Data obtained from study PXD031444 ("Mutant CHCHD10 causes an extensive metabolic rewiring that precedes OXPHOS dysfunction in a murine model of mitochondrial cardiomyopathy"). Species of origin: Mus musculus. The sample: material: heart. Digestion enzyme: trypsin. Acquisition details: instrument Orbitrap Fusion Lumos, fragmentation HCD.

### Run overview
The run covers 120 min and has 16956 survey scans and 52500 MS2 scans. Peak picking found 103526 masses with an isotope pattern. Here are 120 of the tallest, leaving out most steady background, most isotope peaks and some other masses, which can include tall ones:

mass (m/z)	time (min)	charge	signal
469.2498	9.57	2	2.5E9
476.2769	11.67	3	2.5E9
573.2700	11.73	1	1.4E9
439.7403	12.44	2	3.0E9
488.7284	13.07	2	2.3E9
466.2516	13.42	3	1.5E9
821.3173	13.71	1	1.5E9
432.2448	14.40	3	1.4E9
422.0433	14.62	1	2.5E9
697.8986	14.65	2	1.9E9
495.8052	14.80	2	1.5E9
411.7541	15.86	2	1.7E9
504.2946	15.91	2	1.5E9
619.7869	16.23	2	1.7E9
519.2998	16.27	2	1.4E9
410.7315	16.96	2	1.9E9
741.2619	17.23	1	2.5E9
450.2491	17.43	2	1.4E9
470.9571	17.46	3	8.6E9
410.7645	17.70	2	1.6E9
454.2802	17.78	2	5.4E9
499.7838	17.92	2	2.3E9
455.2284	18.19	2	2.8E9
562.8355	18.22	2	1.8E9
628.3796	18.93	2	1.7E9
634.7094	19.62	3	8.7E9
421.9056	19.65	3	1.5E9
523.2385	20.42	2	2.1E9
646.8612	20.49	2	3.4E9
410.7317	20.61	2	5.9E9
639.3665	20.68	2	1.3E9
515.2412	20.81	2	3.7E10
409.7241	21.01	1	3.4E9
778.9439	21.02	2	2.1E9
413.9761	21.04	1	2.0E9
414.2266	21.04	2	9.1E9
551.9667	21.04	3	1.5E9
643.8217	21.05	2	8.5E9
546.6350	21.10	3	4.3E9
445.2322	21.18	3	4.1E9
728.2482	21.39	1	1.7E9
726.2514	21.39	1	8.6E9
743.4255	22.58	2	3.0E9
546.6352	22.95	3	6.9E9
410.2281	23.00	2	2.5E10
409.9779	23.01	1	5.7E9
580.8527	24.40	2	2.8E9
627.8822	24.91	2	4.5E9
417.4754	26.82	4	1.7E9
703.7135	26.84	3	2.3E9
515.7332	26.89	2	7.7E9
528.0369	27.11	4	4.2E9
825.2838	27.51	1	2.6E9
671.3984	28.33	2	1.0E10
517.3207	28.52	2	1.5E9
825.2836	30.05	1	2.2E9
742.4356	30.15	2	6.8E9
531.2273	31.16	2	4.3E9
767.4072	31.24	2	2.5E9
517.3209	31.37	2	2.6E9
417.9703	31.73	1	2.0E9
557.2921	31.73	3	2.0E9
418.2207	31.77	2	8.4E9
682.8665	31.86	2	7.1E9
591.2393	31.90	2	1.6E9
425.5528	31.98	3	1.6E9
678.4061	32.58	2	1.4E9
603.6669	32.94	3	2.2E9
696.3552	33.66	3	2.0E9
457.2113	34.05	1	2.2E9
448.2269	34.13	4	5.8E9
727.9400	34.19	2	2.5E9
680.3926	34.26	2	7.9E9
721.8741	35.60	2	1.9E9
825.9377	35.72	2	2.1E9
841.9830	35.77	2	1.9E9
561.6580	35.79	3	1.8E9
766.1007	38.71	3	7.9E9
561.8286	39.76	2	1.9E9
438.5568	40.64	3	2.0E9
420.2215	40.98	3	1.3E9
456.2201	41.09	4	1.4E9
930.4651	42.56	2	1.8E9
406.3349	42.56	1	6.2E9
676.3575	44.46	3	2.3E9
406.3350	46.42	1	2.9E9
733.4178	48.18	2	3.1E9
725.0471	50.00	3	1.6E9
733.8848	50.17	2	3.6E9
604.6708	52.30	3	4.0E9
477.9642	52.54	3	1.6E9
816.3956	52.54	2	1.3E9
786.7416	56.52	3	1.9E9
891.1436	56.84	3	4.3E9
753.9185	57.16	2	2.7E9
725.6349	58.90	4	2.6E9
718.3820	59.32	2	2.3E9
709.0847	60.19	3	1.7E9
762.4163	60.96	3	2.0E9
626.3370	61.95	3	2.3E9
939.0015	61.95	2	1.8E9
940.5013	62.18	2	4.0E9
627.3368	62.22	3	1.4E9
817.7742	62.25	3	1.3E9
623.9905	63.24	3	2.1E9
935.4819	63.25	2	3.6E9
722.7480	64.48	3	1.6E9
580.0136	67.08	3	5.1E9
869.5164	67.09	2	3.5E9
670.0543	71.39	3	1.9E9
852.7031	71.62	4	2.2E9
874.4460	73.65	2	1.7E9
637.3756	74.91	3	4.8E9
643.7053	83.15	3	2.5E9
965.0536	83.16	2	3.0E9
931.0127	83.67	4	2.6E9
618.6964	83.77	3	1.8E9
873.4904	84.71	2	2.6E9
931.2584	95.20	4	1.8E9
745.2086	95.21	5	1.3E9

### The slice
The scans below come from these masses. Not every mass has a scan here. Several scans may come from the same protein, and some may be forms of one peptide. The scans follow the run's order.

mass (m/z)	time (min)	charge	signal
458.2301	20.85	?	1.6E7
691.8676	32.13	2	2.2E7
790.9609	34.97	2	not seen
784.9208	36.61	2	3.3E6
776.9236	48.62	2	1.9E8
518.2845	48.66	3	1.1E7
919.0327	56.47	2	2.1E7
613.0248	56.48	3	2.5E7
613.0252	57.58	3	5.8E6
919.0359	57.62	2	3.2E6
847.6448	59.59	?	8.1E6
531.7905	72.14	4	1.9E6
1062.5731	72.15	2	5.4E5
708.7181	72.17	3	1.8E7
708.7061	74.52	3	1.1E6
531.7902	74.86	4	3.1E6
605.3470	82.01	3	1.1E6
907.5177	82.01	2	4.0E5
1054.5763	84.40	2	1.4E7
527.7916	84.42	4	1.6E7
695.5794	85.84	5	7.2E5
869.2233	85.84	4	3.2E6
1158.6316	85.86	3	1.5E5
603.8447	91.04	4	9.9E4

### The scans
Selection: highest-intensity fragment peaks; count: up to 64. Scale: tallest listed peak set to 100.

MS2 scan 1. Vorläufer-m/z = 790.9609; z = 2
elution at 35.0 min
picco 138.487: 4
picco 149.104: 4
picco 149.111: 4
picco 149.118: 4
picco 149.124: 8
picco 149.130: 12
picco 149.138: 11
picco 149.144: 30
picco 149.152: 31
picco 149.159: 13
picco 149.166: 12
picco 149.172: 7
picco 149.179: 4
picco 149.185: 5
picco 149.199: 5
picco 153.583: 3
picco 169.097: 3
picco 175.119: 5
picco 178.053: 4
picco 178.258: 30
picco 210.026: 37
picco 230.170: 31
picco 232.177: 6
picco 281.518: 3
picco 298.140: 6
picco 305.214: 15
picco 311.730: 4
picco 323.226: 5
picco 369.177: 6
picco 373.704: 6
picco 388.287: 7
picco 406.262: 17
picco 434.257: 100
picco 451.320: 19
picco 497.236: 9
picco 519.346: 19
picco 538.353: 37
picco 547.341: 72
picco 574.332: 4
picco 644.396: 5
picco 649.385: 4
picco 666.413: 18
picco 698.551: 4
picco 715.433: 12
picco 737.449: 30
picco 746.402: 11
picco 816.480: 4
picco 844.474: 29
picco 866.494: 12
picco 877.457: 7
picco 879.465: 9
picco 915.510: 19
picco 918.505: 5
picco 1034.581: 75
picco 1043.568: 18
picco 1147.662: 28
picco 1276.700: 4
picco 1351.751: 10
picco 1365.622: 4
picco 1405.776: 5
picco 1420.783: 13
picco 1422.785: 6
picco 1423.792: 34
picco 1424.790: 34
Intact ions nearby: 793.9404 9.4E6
Match: [TMTpro]-ELPAEAQSK[TMTpro]
Posterior probability: 99%
Source protein: Pyruvate dehydrogenase E1 component subunit beta, mitochondrial (Pdhb, Q9D051)
Annotated peaks:
169.097	PA internal
298.140	PAE internal
305.214	intact tag
369.177	PAEA internal
406.262	a1
434.257	b1
451.320	y1
497.236	PAEAQ internal
519.346	a2
538.353	y2
547.341	b2
574.332	y8²⁺
644.396	b3
649.385	y3-NH3
666.413	y3
715.433	b4
737.449	y4
816.480	a5
844.474	b5
866.494	y5
915.510	b6
1034.581	y7
1043.568	b7
1147.662	y8

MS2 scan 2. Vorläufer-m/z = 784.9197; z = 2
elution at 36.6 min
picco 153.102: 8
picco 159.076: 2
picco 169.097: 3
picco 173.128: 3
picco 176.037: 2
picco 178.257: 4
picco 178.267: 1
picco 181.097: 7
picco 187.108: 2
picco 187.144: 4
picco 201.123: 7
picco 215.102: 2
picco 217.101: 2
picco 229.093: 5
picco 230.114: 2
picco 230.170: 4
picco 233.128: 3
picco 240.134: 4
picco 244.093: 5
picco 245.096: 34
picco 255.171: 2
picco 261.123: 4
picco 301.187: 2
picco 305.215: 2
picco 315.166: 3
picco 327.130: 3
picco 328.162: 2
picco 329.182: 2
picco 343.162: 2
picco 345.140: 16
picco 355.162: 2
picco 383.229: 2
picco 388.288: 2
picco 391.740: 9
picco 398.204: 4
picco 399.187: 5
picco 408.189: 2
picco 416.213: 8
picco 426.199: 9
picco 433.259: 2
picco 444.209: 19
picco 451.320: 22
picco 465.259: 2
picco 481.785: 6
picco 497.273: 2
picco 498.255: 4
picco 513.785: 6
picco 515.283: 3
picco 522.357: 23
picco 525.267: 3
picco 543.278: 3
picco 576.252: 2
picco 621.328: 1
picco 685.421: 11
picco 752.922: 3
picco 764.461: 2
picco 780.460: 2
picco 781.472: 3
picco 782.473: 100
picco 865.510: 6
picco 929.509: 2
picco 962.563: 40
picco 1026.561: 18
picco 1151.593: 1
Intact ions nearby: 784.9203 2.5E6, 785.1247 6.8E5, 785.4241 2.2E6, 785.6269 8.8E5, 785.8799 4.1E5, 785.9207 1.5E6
Match: VTGADVPM[Oxidation]PYAK[TMTpro]
Posterior probability: 99%
Source protein: Pyruvate dehydrogenase E1 component subunit beta, mitochondrial (Pdhb, Q9D051)
Annotated peaks:
159.076	TG internal
173.128	a2
187.108	DV-CO internal
201.123	b2
215.102	DV internal
217.101	PM[Oxidation]-CO internal
230.114	TGA internal
233.128	PY-CO internal
240.134	b3-H2O
244.093	GAD internal
245.096	PM[Oxidation] internal
261.123	PY internal
301.187	a4
305.215	intact tag
329.182	b4
343.162	GADV internal
345.140	TGAD internal
416.213	a5
426.199	b5-H2O
444.209	b5
451.320	y1
481.785	y6-CH4SO²⁺
513.785	y6²⁺
515.283	a6
522.357	y2
525.267	b6-H2O
543.278	b6
576.252	PM[Oxidation]PYA internal
685.421	y3
752.922	precursor-CH4SO²⁺
764.461	y4-H2O
782.473	y4
865.510	y5-CH4SO
929.509	y5
962.563	y6-CH4SO
1026.561	y6

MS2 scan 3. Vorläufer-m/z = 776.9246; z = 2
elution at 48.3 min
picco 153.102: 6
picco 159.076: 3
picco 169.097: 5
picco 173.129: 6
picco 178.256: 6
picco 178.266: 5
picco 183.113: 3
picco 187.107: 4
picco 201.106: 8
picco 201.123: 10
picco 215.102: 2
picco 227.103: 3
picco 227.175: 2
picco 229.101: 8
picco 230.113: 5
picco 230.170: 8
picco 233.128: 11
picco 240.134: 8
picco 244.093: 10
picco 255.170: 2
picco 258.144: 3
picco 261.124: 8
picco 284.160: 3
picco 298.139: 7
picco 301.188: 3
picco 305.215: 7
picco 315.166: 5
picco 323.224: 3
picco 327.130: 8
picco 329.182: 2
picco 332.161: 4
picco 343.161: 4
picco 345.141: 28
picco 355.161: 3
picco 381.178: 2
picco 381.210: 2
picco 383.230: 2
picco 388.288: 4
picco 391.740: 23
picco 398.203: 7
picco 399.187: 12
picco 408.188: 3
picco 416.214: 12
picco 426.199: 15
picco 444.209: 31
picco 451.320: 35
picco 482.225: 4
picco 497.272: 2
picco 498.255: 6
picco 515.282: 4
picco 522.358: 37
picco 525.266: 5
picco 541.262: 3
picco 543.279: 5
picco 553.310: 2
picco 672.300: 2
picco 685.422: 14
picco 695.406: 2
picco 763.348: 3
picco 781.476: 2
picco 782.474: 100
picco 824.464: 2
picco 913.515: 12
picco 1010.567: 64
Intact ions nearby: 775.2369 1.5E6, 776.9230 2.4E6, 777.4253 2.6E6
Relative to scan 2, this peptide measures about 15.99 Da lighter. Shared peaks include that scan's b2, b4, b5, b6, y1, y2, y3 and y4. Moved by the same mass: that scan's y5 to 913.515, y6 to 1010.567.
Match: VTGADVPMPYAK[TMTpro]
Posterior probability: 99%
Source protein: Pyruvate dehydrogenase E1 component subunit beta, mitochondrial (Pdhb, Q9D051)
Annotated peaks:
159.076	TG internal
173.129	a2
183.113	b2-H2O
187.107	DV-CO internal
201.106	PM-CO internal
201.123	b2
215.102	DV internal
229.101	PM internal
230.113	TGA internal
233.128	PY-CO internal
240.134	b3-H2O
244.093	GAD internal
258.144	b3
261.124	PY internal
301.188	a4
305.215	intact tag
329.182	b4
332.161	PYA internal
343.161	GADV internal
345.141	TGAD internal
416.214	a5
426.199	b5-H2O
444.209	b5
451.320	y1
497.272	y6-NH3²⁺
515.282	a6
522.358	y2
525.266	b6-H2O
543.279	b6
685.422	y3
782.474	y4
913.515	y5
1010.567	y6

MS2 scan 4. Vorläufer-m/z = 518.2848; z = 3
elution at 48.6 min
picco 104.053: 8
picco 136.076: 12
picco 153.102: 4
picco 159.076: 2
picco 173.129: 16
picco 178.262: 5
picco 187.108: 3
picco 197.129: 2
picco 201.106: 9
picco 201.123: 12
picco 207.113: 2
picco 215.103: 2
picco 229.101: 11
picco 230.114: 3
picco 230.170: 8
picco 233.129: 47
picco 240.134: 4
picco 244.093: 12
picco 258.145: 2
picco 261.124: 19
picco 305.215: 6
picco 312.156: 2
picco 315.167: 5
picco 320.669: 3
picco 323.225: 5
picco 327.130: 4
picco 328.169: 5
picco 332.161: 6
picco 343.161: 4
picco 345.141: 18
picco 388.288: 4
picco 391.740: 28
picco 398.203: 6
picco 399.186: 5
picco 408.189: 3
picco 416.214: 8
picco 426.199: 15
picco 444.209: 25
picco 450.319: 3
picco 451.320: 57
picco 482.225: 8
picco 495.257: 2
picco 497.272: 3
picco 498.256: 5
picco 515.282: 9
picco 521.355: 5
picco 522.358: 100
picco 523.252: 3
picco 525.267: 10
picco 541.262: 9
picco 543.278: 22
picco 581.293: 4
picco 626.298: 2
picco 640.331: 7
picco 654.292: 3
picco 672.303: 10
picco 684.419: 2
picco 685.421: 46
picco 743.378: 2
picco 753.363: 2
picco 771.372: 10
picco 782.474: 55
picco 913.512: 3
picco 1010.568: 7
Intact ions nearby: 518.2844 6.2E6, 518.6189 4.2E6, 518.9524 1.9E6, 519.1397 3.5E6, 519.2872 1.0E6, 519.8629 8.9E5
Same neutral mass as scan 3, at another charge and at about the same time. Recurring here: scan 3's b5, b6, y1, y2, y3, y4, y5 and y6.
Match: VTGADVPMPYAK[TMTpro]
Posterior probability: 99%
Source protein: Pyruvate dehydrogenase E1 component subunit beta, mitochondrial (Pdhb, Q9D051)
Annotated peaks:
104.053	Imm-M
136.076	Imm-Y
159.076	TG internal
173.129	a2
187.108	DV-CO internal
197.129	VP internal
201.106	PM-CO internal
201.123	b2
215.103	DV internal
229.101	PM internal
230.114	TGA internal
233.129	PY-CO internal
240.134	b3-H2O
244.093	GAD internal
258.145	b3
261.124	PY internal
305.215	intact tag
312.156	DVP internal
328.169	VPM internal
332.161	PYA internal
343.161	GADV internal
345.141	TGAD internal
391.740	y4²⁺
416.214	a5
426.199	b5-H2O
444.209	b5
451.320	y1
497.272	y6-NH3²⁺
515.282	a6
522.358	y2
525.267	b6-H2O
543.278	b6
640.331	b7
685.421	y3
743.378	a8
753.363	b8-H2O
771.372	b8
782.474	y4
913.512	y5
1010.568	y6

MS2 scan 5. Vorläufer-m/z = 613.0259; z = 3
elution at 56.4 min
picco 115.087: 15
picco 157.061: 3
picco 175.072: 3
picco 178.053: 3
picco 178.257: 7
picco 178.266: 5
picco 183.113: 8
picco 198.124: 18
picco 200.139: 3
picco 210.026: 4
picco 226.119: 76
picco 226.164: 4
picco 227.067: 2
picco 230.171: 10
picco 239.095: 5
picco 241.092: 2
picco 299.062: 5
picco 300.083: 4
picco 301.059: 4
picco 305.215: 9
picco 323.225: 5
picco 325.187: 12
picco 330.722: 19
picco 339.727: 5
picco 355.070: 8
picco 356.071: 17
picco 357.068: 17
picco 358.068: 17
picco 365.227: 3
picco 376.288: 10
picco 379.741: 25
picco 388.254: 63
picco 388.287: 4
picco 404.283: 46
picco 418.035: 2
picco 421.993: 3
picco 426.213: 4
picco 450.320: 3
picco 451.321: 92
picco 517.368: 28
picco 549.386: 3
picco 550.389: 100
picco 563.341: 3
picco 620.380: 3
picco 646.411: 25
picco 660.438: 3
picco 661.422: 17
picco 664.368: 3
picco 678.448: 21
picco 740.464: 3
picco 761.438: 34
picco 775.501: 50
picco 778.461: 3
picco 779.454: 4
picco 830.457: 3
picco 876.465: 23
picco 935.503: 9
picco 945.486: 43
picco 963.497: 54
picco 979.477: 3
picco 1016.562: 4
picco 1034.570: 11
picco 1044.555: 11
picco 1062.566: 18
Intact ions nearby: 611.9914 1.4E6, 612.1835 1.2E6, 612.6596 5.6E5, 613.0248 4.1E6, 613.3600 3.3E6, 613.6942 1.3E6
Match: [TMTpro]-VLEDN[Deamidated]SVPQVK[TMTpro]
Posterior probability: 99%
Source protein: Pyruvate dehydrogenase E1 component subunit beta, mitochondrial (Pdhb, Q9D051)
Annotated peaks:
198.124	PQ-CO internal
226.119	PQ internal
226.164	y1²⁺
305.215	intact tag
325.187	VPQ internal
339.727	y3²⁺
376.288	a1
379.741	y4-NH3²⁺
388.254	y4²⁺
404.283	b1
451.321	y1
517.368	b2
550.389	y2
646.411	b3
660.438	y3-H2O
661.422	y3-NH3
678.448	y3
761.438	b4
775.501	y4
876.465	b5
935.503	a6
945.486	b6-H2O
963.497	b6
1034.570	a7
1044.555	b7-H2O
1062.566	b7

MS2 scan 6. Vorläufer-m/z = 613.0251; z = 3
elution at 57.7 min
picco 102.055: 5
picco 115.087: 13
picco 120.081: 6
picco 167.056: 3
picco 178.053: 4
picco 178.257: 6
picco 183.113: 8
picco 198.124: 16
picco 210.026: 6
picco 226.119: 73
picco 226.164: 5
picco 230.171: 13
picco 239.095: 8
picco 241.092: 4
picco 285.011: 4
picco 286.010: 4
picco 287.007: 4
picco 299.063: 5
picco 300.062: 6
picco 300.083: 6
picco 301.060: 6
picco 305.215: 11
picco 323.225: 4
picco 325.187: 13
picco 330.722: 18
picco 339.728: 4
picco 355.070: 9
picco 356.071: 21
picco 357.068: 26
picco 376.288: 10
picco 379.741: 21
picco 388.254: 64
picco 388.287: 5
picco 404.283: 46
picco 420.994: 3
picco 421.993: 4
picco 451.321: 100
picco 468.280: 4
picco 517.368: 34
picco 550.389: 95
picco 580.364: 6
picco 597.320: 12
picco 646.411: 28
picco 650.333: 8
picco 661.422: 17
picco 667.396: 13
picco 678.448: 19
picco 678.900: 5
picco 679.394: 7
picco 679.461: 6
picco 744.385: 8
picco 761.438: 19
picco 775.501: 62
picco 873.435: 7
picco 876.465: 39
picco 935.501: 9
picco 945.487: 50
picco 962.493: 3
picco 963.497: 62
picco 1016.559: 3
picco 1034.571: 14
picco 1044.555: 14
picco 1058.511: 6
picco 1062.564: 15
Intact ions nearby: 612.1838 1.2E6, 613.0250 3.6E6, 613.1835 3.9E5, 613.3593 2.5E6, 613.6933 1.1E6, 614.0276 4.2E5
The same precursor as scan 5. The peaks in common include scan 5's b7, y1, y1²⁺, y2, y3, y3²⁺, y4 and y4²⁺.
Match: [TMTpro]-VLEDN[Deamidated]SVPQVK[TMTpro]
Posterior probability: 99%
Source protein: Pyruvate dehydrogenase E1 component subunit beta, mitochondrial (Pdhb, Q9D051)
Annotated peaks:
102.055	Imm-E
198.124	PQ-CO internal
226.119	PQ internal
226.164	y1²⁺
305.215	intact tag
325.187	VPQ internal
339.728	y3²⁺
376.288	a1
379.741	y4-NH3²⁺
388.254	y4²⁺
404.283	b1
451.321	y1
517.368	b2
550.389	y2
646.411	b3
661.422	y3-NH3
678.448	y3
761.438	b4
775.501	y4
876.465	b5
935.501	a6
945.487	b6-H2O
963.497	b6
1034.571	a7
1044.555	b7-H2O
1062.564	b7

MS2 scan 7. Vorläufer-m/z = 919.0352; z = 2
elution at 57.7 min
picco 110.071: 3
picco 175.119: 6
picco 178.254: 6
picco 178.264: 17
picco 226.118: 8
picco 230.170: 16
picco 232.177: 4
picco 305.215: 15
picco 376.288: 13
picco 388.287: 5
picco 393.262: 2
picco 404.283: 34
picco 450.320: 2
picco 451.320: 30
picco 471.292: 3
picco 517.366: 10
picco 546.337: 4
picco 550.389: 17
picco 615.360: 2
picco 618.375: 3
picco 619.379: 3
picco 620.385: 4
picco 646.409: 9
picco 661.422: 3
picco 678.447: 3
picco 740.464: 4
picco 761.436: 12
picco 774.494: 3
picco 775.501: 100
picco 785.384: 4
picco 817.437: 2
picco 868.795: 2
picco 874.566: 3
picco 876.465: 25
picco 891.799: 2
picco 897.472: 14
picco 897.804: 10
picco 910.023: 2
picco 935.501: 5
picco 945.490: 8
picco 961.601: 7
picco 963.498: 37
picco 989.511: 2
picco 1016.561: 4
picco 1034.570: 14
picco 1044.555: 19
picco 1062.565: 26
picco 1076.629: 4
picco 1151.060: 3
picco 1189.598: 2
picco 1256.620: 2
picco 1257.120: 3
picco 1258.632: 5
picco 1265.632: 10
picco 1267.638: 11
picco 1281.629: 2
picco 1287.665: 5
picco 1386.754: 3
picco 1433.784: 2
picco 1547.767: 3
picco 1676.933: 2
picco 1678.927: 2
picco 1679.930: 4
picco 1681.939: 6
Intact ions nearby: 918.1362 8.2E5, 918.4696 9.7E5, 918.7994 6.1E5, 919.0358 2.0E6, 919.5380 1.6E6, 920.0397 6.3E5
The same neutral mass as scan 5, in a different charge state. Shared peaks include that scan's b4, b5, b6, b7, y1, y2, y3 and y4.
Match: [TMTpro]-VLEDN[Deamidated]SVPQVK[TMTpro]
Posterior probability: 99%
Source protein: Pyruvate dehydrogenase E1 component subunit beta, mitochondrial (Pdhb, Q9D051)
Annotated peaks:
226.118	PQ internal
305.215	intact tag
376.288	a1
404.283	b1
451.320	y1
517.366	b2
550.389	y2
646.409	b3
661.422	y3-NH3
678.447	y3
761.436	b4
775.501	y4
874.566	y5
876.465	b5
910.023	precursor-H2O²⁺
935.501	a6
945.490	b6-H2O
961.601	y6
963.498	b6
1034.570	a7
1044.555	b7-H2O
1062.565	b7
1076.629	y7
1386.754	b10
1433.784	y10

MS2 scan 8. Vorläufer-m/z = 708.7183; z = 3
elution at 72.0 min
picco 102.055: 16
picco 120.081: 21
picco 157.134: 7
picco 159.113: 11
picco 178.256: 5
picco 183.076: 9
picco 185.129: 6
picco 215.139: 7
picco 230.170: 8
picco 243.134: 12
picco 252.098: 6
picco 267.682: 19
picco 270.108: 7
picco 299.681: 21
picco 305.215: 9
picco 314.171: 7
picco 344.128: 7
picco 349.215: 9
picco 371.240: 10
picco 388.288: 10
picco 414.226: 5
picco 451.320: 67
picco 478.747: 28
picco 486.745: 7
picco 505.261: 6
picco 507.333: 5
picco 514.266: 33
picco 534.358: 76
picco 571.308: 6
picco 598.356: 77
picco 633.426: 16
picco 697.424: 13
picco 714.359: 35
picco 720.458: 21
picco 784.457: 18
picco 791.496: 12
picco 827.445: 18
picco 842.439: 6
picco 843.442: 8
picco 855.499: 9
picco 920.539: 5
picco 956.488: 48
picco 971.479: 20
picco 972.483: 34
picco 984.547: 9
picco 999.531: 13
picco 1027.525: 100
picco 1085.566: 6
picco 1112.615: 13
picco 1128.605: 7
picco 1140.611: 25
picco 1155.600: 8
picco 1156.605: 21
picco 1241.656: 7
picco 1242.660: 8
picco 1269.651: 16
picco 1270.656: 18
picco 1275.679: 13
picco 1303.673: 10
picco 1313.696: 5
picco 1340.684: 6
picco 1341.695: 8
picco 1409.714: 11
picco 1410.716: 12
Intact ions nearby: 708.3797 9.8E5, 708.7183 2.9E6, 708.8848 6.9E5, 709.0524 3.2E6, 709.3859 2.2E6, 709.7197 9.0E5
Match: TIRPMDIEAIEASVM[Oxidation]K[TMTpro]
Posterior probability: 99%
Source protein: Pyruvate dehydrogenase E1 component subunit beta, mitochondrial (Pdhb, Q9D051)
Annotated peaks:
102.055	Imm-E
157.134	AI-CO internal
185.129	AI internal
215.139	b2
243.134	IE internal
267.682	y2-CH4SO²⁺
299.681	y2²⁺
305.215	intact tag
314.171	IEA internal
344.128	PMD internal
349.215	y3²⁺
371.240	b3
414.226	b7²⁺
451.320	y1
478.747	b8²⁺
505.261	b9-H2O²⁺
514.266	b9²⁺
534.358	y2-CH4SO
598.356	y2
633.426	y3-CH4SO
697.424	y3
714.359	b6
720.458	y4-CH4SO
784.457	y4
791.496	y5-CH4SO
827.445	b7
855.499	y5
920.539	y6-CH4SO
956.488	b8
999.531	a9
1027.525	b9
1112.615	a10
1140.611	b10
1241.656	a11
1242.660	a11 iso1
1269.651	b11
1270.656	b11 iso1
1340.684	b12
1341.695	b12 iso1
1409.714	b13-H2O
1410.716	b13-H2O iso1

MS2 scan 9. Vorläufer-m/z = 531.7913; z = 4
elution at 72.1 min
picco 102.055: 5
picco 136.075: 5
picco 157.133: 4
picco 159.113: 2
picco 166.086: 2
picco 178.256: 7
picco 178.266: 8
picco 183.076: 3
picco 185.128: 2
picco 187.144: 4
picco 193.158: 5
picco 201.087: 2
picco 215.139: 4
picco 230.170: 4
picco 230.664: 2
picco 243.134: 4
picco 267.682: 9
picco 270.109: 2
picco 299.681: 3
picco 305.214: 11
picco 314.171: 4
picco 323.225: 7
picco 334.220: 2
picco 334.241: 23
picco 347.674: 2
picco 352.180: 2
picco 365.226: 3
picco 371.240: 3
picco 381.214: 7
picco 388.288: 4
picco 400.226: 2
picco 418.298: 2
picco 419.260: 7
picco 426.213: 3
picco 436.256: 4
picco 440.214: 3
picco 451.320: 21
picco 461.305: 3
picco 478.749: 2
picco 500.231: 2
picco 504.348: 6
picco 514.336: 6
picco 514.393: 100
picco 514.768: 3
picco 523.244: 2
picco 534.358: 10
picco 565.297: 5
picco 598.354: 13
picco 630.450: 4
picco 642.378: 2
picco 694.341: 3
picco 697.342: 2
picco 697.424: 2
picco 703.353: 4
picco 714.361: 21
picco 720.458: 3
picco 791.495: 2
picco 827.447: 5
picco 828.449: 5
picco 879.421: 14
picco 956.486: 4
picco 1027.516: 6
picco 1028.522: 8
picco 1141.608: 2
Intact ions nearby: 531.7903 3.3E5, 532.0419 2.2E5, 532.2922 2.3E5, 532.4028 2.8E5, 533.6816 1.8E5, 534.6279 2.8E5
The same neutral mass as scan 8, in a different charge state and at about the same time. Shared peaks include that scan's b7, b8, b8²⁺, b9, y1, y2, y2²⁺ and y3.
Match: TIRPMDIEAIEASVM[Oxidation]K[TMTpro]
Posterior probability: 99%
Source protein: Pyruvate dehydrogenase E1 component subunit beta, mitochondrial (Pdhb, Q9D051)
Annotated peaks:
102.055	Imm-E
187.144	a2
215.139	b2
267.682	y2-CH4SO²⁺
299.681	y2²⁺
305.214	intact tag
314.171	IEA internal
371.240	b3
451.320	y1
478.749	b8²⁺
500.231	RPMD internal
534.358	y2-CH4SO
598.354	y2
697.424	y3
714.361	b6
720.458	y4-CH4SO
791.495	y5-CH4SO
827.447	b7
828.449	b7 iso1
956.486	b8
1027.516	b9
1028.522	b9 iso1

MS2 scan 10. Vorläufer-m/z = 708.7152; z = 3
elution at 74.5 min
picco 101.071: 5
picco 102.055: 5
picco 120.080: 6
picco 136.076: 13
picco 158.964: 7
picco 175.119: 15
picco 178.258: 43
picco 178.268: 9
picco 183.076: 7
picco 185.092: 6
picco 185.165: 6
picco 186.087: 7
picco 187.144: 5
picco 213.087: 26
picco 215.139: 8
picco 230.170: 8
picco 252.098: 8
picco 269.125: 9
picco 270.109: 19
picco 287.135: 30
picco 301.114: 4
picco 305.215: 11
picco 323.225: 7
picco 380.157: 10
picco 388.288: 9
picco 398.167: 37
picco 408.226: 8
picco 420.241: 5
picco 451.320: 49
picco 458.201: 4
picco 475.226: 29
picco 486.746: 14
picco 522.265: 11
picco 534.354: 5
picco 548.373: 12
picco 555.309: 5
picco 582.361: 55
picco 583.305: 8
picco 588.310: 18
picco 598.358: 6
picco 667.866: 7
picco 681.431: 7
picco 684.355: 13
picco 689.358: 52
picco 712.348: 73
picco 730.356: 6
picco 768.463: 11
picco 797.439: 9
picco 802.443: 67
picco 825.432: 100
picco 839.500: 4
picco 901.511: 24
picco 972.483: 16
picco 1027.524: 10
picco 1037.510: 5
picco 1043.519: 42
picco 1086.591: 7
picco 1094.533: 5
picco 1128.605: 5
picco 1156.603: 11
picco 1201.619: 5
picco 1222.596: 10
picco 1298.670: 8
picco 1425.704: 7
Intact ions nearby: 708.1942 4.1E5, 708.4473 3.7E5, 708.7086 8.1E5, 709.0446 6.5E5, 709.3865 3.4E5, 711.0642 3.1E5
Match: TIRPM[Oxidation]DIEAIEASVMK[TMTpro]
Posterior probability: 85%
Runners-up: TIRP[Oxidation]MDIEAIEASVMK[TMTpro] 10%
The fragments leave the site open.
Source protein: Pyruvate dehydrogenase E1 component subunit beta, mitochondrial (Pdhb, Q9D051)
Annotated peaks, assuming the first:
102.055	Imm-E
187.144	a2
215.139	b2
305.215	intact tag
451.320	y1
486.746	b8²⁺
522.265	b9²⁺
582.361	y2
681.431	y3
712.348	b6-H2O
730.356	b6
768.463	y4
825.432	b7-H2O
839.500	y5
972.483	b8
1043.519	b9
1128.605	a10
1156.603	b10
1425.704	b13-H2O

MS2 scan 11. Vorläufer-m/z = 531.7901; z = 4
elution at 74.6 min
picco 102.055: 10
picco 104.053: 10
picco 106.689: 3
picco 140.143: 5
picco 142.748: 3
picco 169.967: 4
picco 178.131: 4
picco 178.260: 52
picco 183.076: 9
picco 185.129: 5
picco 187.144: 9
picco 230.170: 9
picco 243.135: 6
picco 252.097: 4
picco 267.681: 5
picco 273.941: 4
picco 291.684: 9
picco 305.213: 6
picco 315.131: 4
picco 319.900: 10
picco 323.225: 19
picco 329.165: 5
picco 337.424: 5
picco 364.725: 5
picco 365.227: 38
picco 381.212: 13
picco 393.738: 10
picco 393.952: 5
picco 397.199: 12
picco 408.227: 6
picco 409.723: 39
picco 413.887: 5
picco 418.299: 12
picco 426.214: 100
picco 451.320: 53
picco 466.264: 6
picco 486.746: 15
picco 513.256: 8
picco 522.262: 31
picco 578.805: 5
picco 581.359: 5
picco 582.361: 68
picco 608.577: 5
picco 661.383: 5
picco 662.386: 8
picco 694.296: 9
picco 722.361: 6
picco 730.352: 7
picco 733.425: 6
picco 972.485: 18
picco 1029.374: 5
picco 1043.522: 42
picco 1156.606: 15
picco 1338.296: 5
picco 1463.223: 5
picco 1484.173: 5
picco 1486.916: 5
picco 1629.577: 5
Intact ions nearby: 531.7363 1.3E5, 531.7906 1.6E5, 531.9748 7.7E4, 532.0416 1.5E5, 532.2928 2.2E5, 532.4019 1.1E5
Same neutral mass as scan 10, at another charge and at about the same time. Recurring here: scan 10's b6, b8, b8²⁺, b9, b9²⁺, b10, y1 and y2.
Match: TIRPM[Oxidation]DIEAIEASVMK[TMTpro]
Posterior probability: 80%
Runners-up: TIRP[Oxidation]MDIEAIEASVMK[TMTpro] 10%
The fragments leave the site open.
Source protein: Pyruvate dehydrogenase E1 component subunit beta, mitochondrial (Pdhb, Q9D051)
Annotated peaks, assuming the first:
102.055	Imm-E
104.053	Imm-M
187.144	a2
291.684	y2²⁺
305.213	intact tag
451.320	y1
486.746	b8²⁺
513.256	b9-H2O²⁺
522.262	b9²⁺
578.805	b10²⁺
582.361	y2
722.361	b13²⁺
730.352	b6
972.485	b8
1043.522	b9
1156.606	b10

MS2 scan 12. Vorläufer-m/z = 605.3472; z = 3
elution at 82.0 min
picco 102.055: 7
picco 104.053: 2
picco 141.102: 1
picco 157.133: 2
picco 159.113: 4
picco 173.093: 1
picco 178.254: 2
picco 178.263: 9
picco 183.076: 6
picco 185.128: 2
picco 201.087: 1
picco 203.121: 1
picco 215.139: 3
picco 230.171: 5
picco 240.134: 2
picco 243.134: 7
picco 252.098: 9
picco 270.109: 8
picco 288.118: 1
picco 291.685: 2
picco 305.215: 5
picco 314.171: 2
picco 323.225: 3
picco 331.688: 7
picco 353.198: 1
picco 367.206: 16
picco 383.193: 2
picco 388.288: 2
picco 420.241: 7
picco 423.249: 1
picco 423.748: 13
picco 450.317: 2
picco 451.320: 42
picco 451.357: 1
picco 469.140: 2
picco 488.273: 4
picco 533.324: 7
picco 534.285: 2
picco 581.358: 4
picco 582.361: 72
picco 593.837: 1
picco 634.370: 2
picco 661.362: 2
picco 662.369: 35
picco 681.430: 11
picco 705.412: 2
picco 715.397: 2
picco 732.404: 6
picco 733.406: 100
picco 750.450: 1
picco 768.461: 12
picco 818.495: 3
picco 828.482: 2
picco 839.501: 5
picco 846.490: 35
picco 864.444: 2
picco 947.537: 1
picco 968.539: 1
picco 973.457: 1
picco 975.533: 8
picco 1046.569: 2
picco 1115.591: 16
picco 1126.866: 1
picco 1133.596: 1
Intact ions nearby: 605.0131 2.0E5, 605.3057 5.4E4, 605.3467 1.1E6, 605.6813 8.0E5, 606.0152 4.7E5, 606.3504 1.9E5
Against scan 10, this peptide measures about 310.10 Da lighter. Recurring here: that scan's y1, y2, y3, y4 and y5. Moved by the same mass: that scan's b6 to 420.241 (b1 here), b8 to 662.369 (b3 here), b9 to 733.406 (b4 here), b10 to 846.490 (b5 here).
Match: [TMTpro]-DIEAIEASVMK[TMTpro]
Posterior probability: 99%
Source protein: Pyruvate dehydrogenase E1 component subunit beta, mitochondrial (Pdhb, Q9D051)
Annotated peaks:
102.055	Imm-E
104.053	Imm-M
157.133	AI-CO internal
173.093	EA-CO internal
183.076	EA-H2O internal
185.128	AI internal
201.087	EA internal
215.139	IE-CO internal
243.134	IE internal
270.109	EAS-H2O internal
288.118	EAS internal
291.685	y2²⁺
305.215	intact tag
314.171	IEA internal
420.241	b1
451.320	y1
533.324	b2
582.361	y2
634.370	a3
662.369	b3
681.430	y3
705.412	a4
715.397	b4-H2O
733.406	b4
750.450	y4-H2O
768.461	y4
818.495	a5
828.482	b5-H2O
839.501	y5
846.490	b5
947.537	a6
968.539	y6
975.533	b6
1046.569	b7
1115.591	b8-H2O
1133.596	b8

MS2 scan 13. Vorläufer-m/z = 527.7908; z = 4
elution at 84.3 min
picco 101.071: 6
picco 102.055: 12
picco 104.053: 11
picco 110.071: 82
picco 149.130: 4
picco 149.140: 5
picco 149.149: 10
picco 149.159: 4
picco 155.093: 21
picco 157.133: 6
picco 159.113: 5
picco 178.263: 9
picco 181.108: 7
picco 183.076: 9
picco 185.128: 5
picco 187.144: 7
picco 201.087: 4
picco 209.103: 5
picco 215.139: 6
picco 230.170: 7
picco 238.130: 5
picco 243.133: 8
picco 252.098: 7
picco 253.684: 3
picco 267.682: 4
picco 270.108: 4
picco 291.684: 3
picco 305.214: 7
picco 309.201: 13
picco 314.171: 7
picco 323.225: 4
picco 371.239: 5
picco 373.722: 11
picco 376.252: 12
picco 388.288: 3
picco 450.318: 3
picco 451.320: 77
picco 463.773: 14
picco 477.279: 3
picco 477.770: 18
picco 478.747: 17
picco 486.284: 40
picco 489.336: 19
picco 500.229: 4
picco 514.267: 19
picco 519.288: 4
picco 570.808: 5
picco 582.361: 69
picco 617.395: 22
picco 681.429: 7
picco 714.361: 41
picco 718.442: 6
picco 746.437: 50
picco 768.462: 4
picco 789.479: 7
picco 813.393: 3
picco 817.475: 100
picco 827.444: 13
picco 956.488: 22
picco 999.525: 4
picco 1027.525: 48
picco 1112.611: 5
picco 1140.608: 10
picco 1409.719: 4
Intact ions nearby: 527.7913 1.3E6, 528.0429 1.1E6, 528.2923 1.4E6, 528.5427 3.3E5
Against scan 10, this peptide measures about 15.99 Da lighter. Shared peaks include scan 10's b2, y1, y2, y3 and y4. Shifted by that mass, divided by the ion's charge: scan 10's b6 to 714.361, b8 to 956.488, b8²⁺ to 478.747, b9 to 1027.525, b9²⁺ to 514.267.
Match: TIRPMDIEAIEASVMK[TMTpro]
Posterior probability: 99%
Source protein: Pyruvate dehydrogenase E1 component subunit beta, mitochondrial (Pdhb, Q9D051)
Annotated peaks:
102.055	Imm-E
104.053	Imm-M
187.144	a2
215.139	b2
291.684	y2²⁺
305.214	intact tag
314.171	IEA internal
371.239	b3
451.320	y1
478.747	b8²⁺
500.229	RPMD internal
514.267	b9²⁺
570.808	b10²⁺
582.361	y2
681.429	y3
714.361	b6
768.462	y4
827.444	b7
956.488	b8
999.525	a9
1027.525	b9
1112.611	a10
1140.608	b10
1409.719	b13-H2O

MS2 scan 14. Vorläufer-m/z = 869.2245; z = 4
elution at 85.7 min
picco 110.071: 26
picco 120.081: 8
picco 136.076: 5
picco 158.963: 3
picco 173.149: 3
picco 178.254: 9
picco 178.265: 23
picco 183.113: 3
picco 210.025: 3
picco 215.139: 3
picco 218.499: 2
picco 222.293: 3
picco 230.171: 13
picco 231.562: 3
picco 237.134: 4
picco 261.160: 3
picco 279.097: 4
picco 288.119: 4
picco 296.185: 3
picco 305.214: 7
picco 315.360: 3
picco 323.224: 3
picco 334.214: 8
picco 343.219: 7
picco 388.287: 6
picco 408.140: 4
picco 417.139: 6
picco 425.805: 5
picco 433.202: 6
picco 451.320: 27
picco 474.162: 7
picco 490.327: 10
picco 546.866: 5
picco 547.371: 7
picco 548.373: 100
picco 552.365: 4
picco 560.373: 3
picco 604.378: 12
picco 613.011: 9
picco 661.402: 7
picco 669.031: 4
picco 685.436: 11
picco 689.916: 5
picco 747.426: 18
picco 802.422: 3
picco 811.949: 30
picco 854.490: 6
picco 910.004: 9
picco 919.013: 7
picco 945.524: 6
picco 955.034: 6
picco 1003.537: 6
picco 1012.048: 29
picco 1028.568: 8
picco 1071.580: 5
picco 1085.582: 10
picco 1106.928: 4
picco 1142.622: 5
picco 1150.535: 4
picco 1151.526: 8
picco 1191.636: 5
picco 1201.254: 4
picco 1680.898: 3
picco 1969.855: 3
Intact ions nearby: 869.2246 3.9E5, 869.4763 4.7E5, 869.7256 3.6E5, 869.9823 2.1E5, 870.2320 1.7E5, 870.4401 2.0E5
Match: [TMTpro]-K[TMTpro]IEIDNGDELTADFLYDEVHPK[TMTpro]
Posterior probability: 99%
Source protein: Twinfilin-1 (Twf1, Q91YR1)
Annotated peaks:
110.071	Imm-H
120.081	Imm-F
136.076	Imm-Y
215.139	LT internal
237.134	VH internal
261.160	FL internal
279.097	YD internal
288.119	TAD internal
305.214	intact tag
343.219	y3²⁺
408.140	YDE internal
425.805	b2²⁺
451.320	y1
490.327	b3²⁺
546.866	b4²⁺
547.371	b4²⁺ iso1
548.373	y2
604.378	b5²⁺
661.402	b6²⁺
685.436	y3
689.916	b7²⁺
747.426	b8²⁺
811.949	b9²⁺
910.004	b11-H2O²⁺
919.013	b11²⁺
945.524	b12-H2O²⁺
1003.537	b13-NH3²⁺
1012.048	b13²⁺
1028.568	y6
1085.582	b14²⁺
1191.636	y7

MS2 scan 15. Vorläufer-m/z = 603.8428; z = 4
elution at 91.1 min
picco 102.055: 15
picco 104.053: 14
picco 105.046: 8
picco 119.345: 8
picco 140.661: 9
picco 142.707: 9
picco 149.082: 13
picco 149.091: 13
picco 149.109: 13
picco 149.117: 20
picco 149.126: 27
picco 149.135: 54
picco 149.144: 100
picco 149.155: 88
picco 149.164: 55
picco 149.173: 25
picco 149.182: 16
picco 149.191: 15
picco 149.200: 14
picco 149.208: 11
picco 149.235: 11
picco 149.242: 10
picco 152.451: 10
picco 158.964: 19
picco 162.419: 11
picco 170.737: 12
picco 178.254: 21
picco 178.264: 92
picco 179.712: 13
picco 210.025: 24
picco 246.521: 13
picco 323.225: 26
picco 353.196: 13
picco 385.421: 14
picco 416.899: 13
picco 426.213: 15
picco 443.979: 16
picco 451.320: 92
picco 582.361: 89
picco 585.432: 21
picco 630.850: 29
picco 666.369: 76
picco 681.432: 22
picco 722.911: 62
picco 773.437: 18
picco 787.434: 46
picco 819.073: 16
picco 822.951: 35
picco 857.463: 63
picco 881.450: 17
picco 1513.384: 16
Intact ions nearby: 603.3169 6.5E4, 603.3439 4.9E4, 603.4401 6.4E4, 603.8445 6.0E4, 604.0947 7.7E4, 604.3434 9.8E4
Relative to scan 13, the neutral mass is about 304.21 Da heavier. Shared peaks include that scan's y1, y2 and y3. Shifted by that mass, divided by the ion's charge: that scan's b8²⁺ to 630.850, b9²⁺ to 666.369, b10²⁺ to 722.911.
Match: [TMTpro]-TIRPMDIEAIEASVMK[TMTpro]
Posterior probability: 99%
Source protein: Pyruvate dehydrogenase E1 component subunit beta, mitochondrial (Pdhb, Q9D051)
Annotated peaks:
102.055	Imm-E
104.053	Imm-M
451.320	y1
582.361	y2
630.850	b8²⁺
666.369	b9²⁺
681.432	y3
722.911	b10²⁺
787.434	b11²⁺
822.951	b12²⁺
857.463	b13-H2O²⁺

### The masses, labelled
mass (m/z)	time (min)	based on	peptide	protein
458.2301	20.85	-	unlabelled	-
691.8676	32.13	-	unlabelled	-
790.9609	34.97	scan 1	[TMTpro]-ELPAEAQSK[TMTpro]	Pdhb
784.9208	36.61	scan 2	VTGADVPM[Oxidation]PYAK[TMTpro]	Pdhb
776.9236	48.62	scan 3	VTGADVPMPYAK[TMTpro]	Pdhb
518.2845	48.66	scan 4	VTGADVPMPYAK[TMTpro]	Pdhb
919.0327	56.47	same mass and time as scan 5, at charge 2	[TMTpro]-VLEDN[Deamidated]SVPQVK[TMTpro]	Pdhb
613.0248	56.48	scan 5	[TMTpro]-VLEDN[Deamidated]SVPQVK[TMTpro]	Pdhb
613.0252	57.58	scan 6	[TMTpro]-VLEDN[Deamidated]SVPQVK[TMTpro]	Pdhb
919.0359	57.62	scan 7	[TMTpro]-VLEDN[Deamidated]SVPQVK[TMTpro]	Pdhb
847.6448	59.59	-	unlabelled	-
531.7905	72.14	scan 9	TIRPMDIEAIEASVM[Oxidation]K[TMTpro]	Pdhb
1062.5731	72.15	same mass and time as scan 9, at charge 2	TIRPMDIEAIEASVM[Oxidation]K[TMTpro]	Pdhb
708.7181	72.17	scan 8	TIRPMDIEAIEASVM[Oxidation]K[TMTpro]	Pdhb
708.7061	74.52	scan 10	TIRPM[Oxidation]DIEAIEASVMK[TMTpro] (site uncertain)	Pdhb
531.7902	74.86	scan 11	TIRPM[Oxidation]DIEAIEASVMK[TMTpro] (site uncertain)	Pdhb
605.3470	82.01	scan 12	[TMTpro]-DIEAIEASVMK[TMTpro]	Pdhb
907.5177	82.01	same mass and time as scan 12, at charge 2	[TMTpro]-DIEAIEASVMK[TMTpro]	Pdhb
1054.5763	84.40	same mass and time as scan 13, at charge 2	TIRPMDIEAIEASVMK[TMTpro]	Pdhb
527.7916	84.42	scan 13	TIRPMDIEAIEASVMK[TMTpro]	Pdhb
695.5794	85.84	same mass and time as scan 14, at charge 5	[TMTpro]-K[TMTpro]IEIDNGDELTADFLYDEVHPK[TMTpro]	Twf1
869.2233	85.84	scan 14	[TMTpro]-K[TMTpro]IEIDNGDELTADFLYDEVHPK[TMTpro]	Twf1
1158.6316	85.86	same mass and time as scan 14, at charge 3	[TMTpro]-K[TMTpro]IEIDNGDELTADFLYDEVHPK[TMTpro]	Twf1
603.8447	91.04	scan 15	[TMTpro]-TIRPMDIEAIEASVMK[TMTpro]	Pdhb

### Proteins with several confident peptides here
- Scans 1, 2, 3, 4, 5, 6, 7, 8, 9, 10, 11, 12, 13 and 15: 5 peptides of Pyruvate dehydrogenase E1 component subunit beta, mitochondrial (Pdhb, Q9D051). These scans cover residues 211-219, 270-285 and 325-347 of its 359 residues.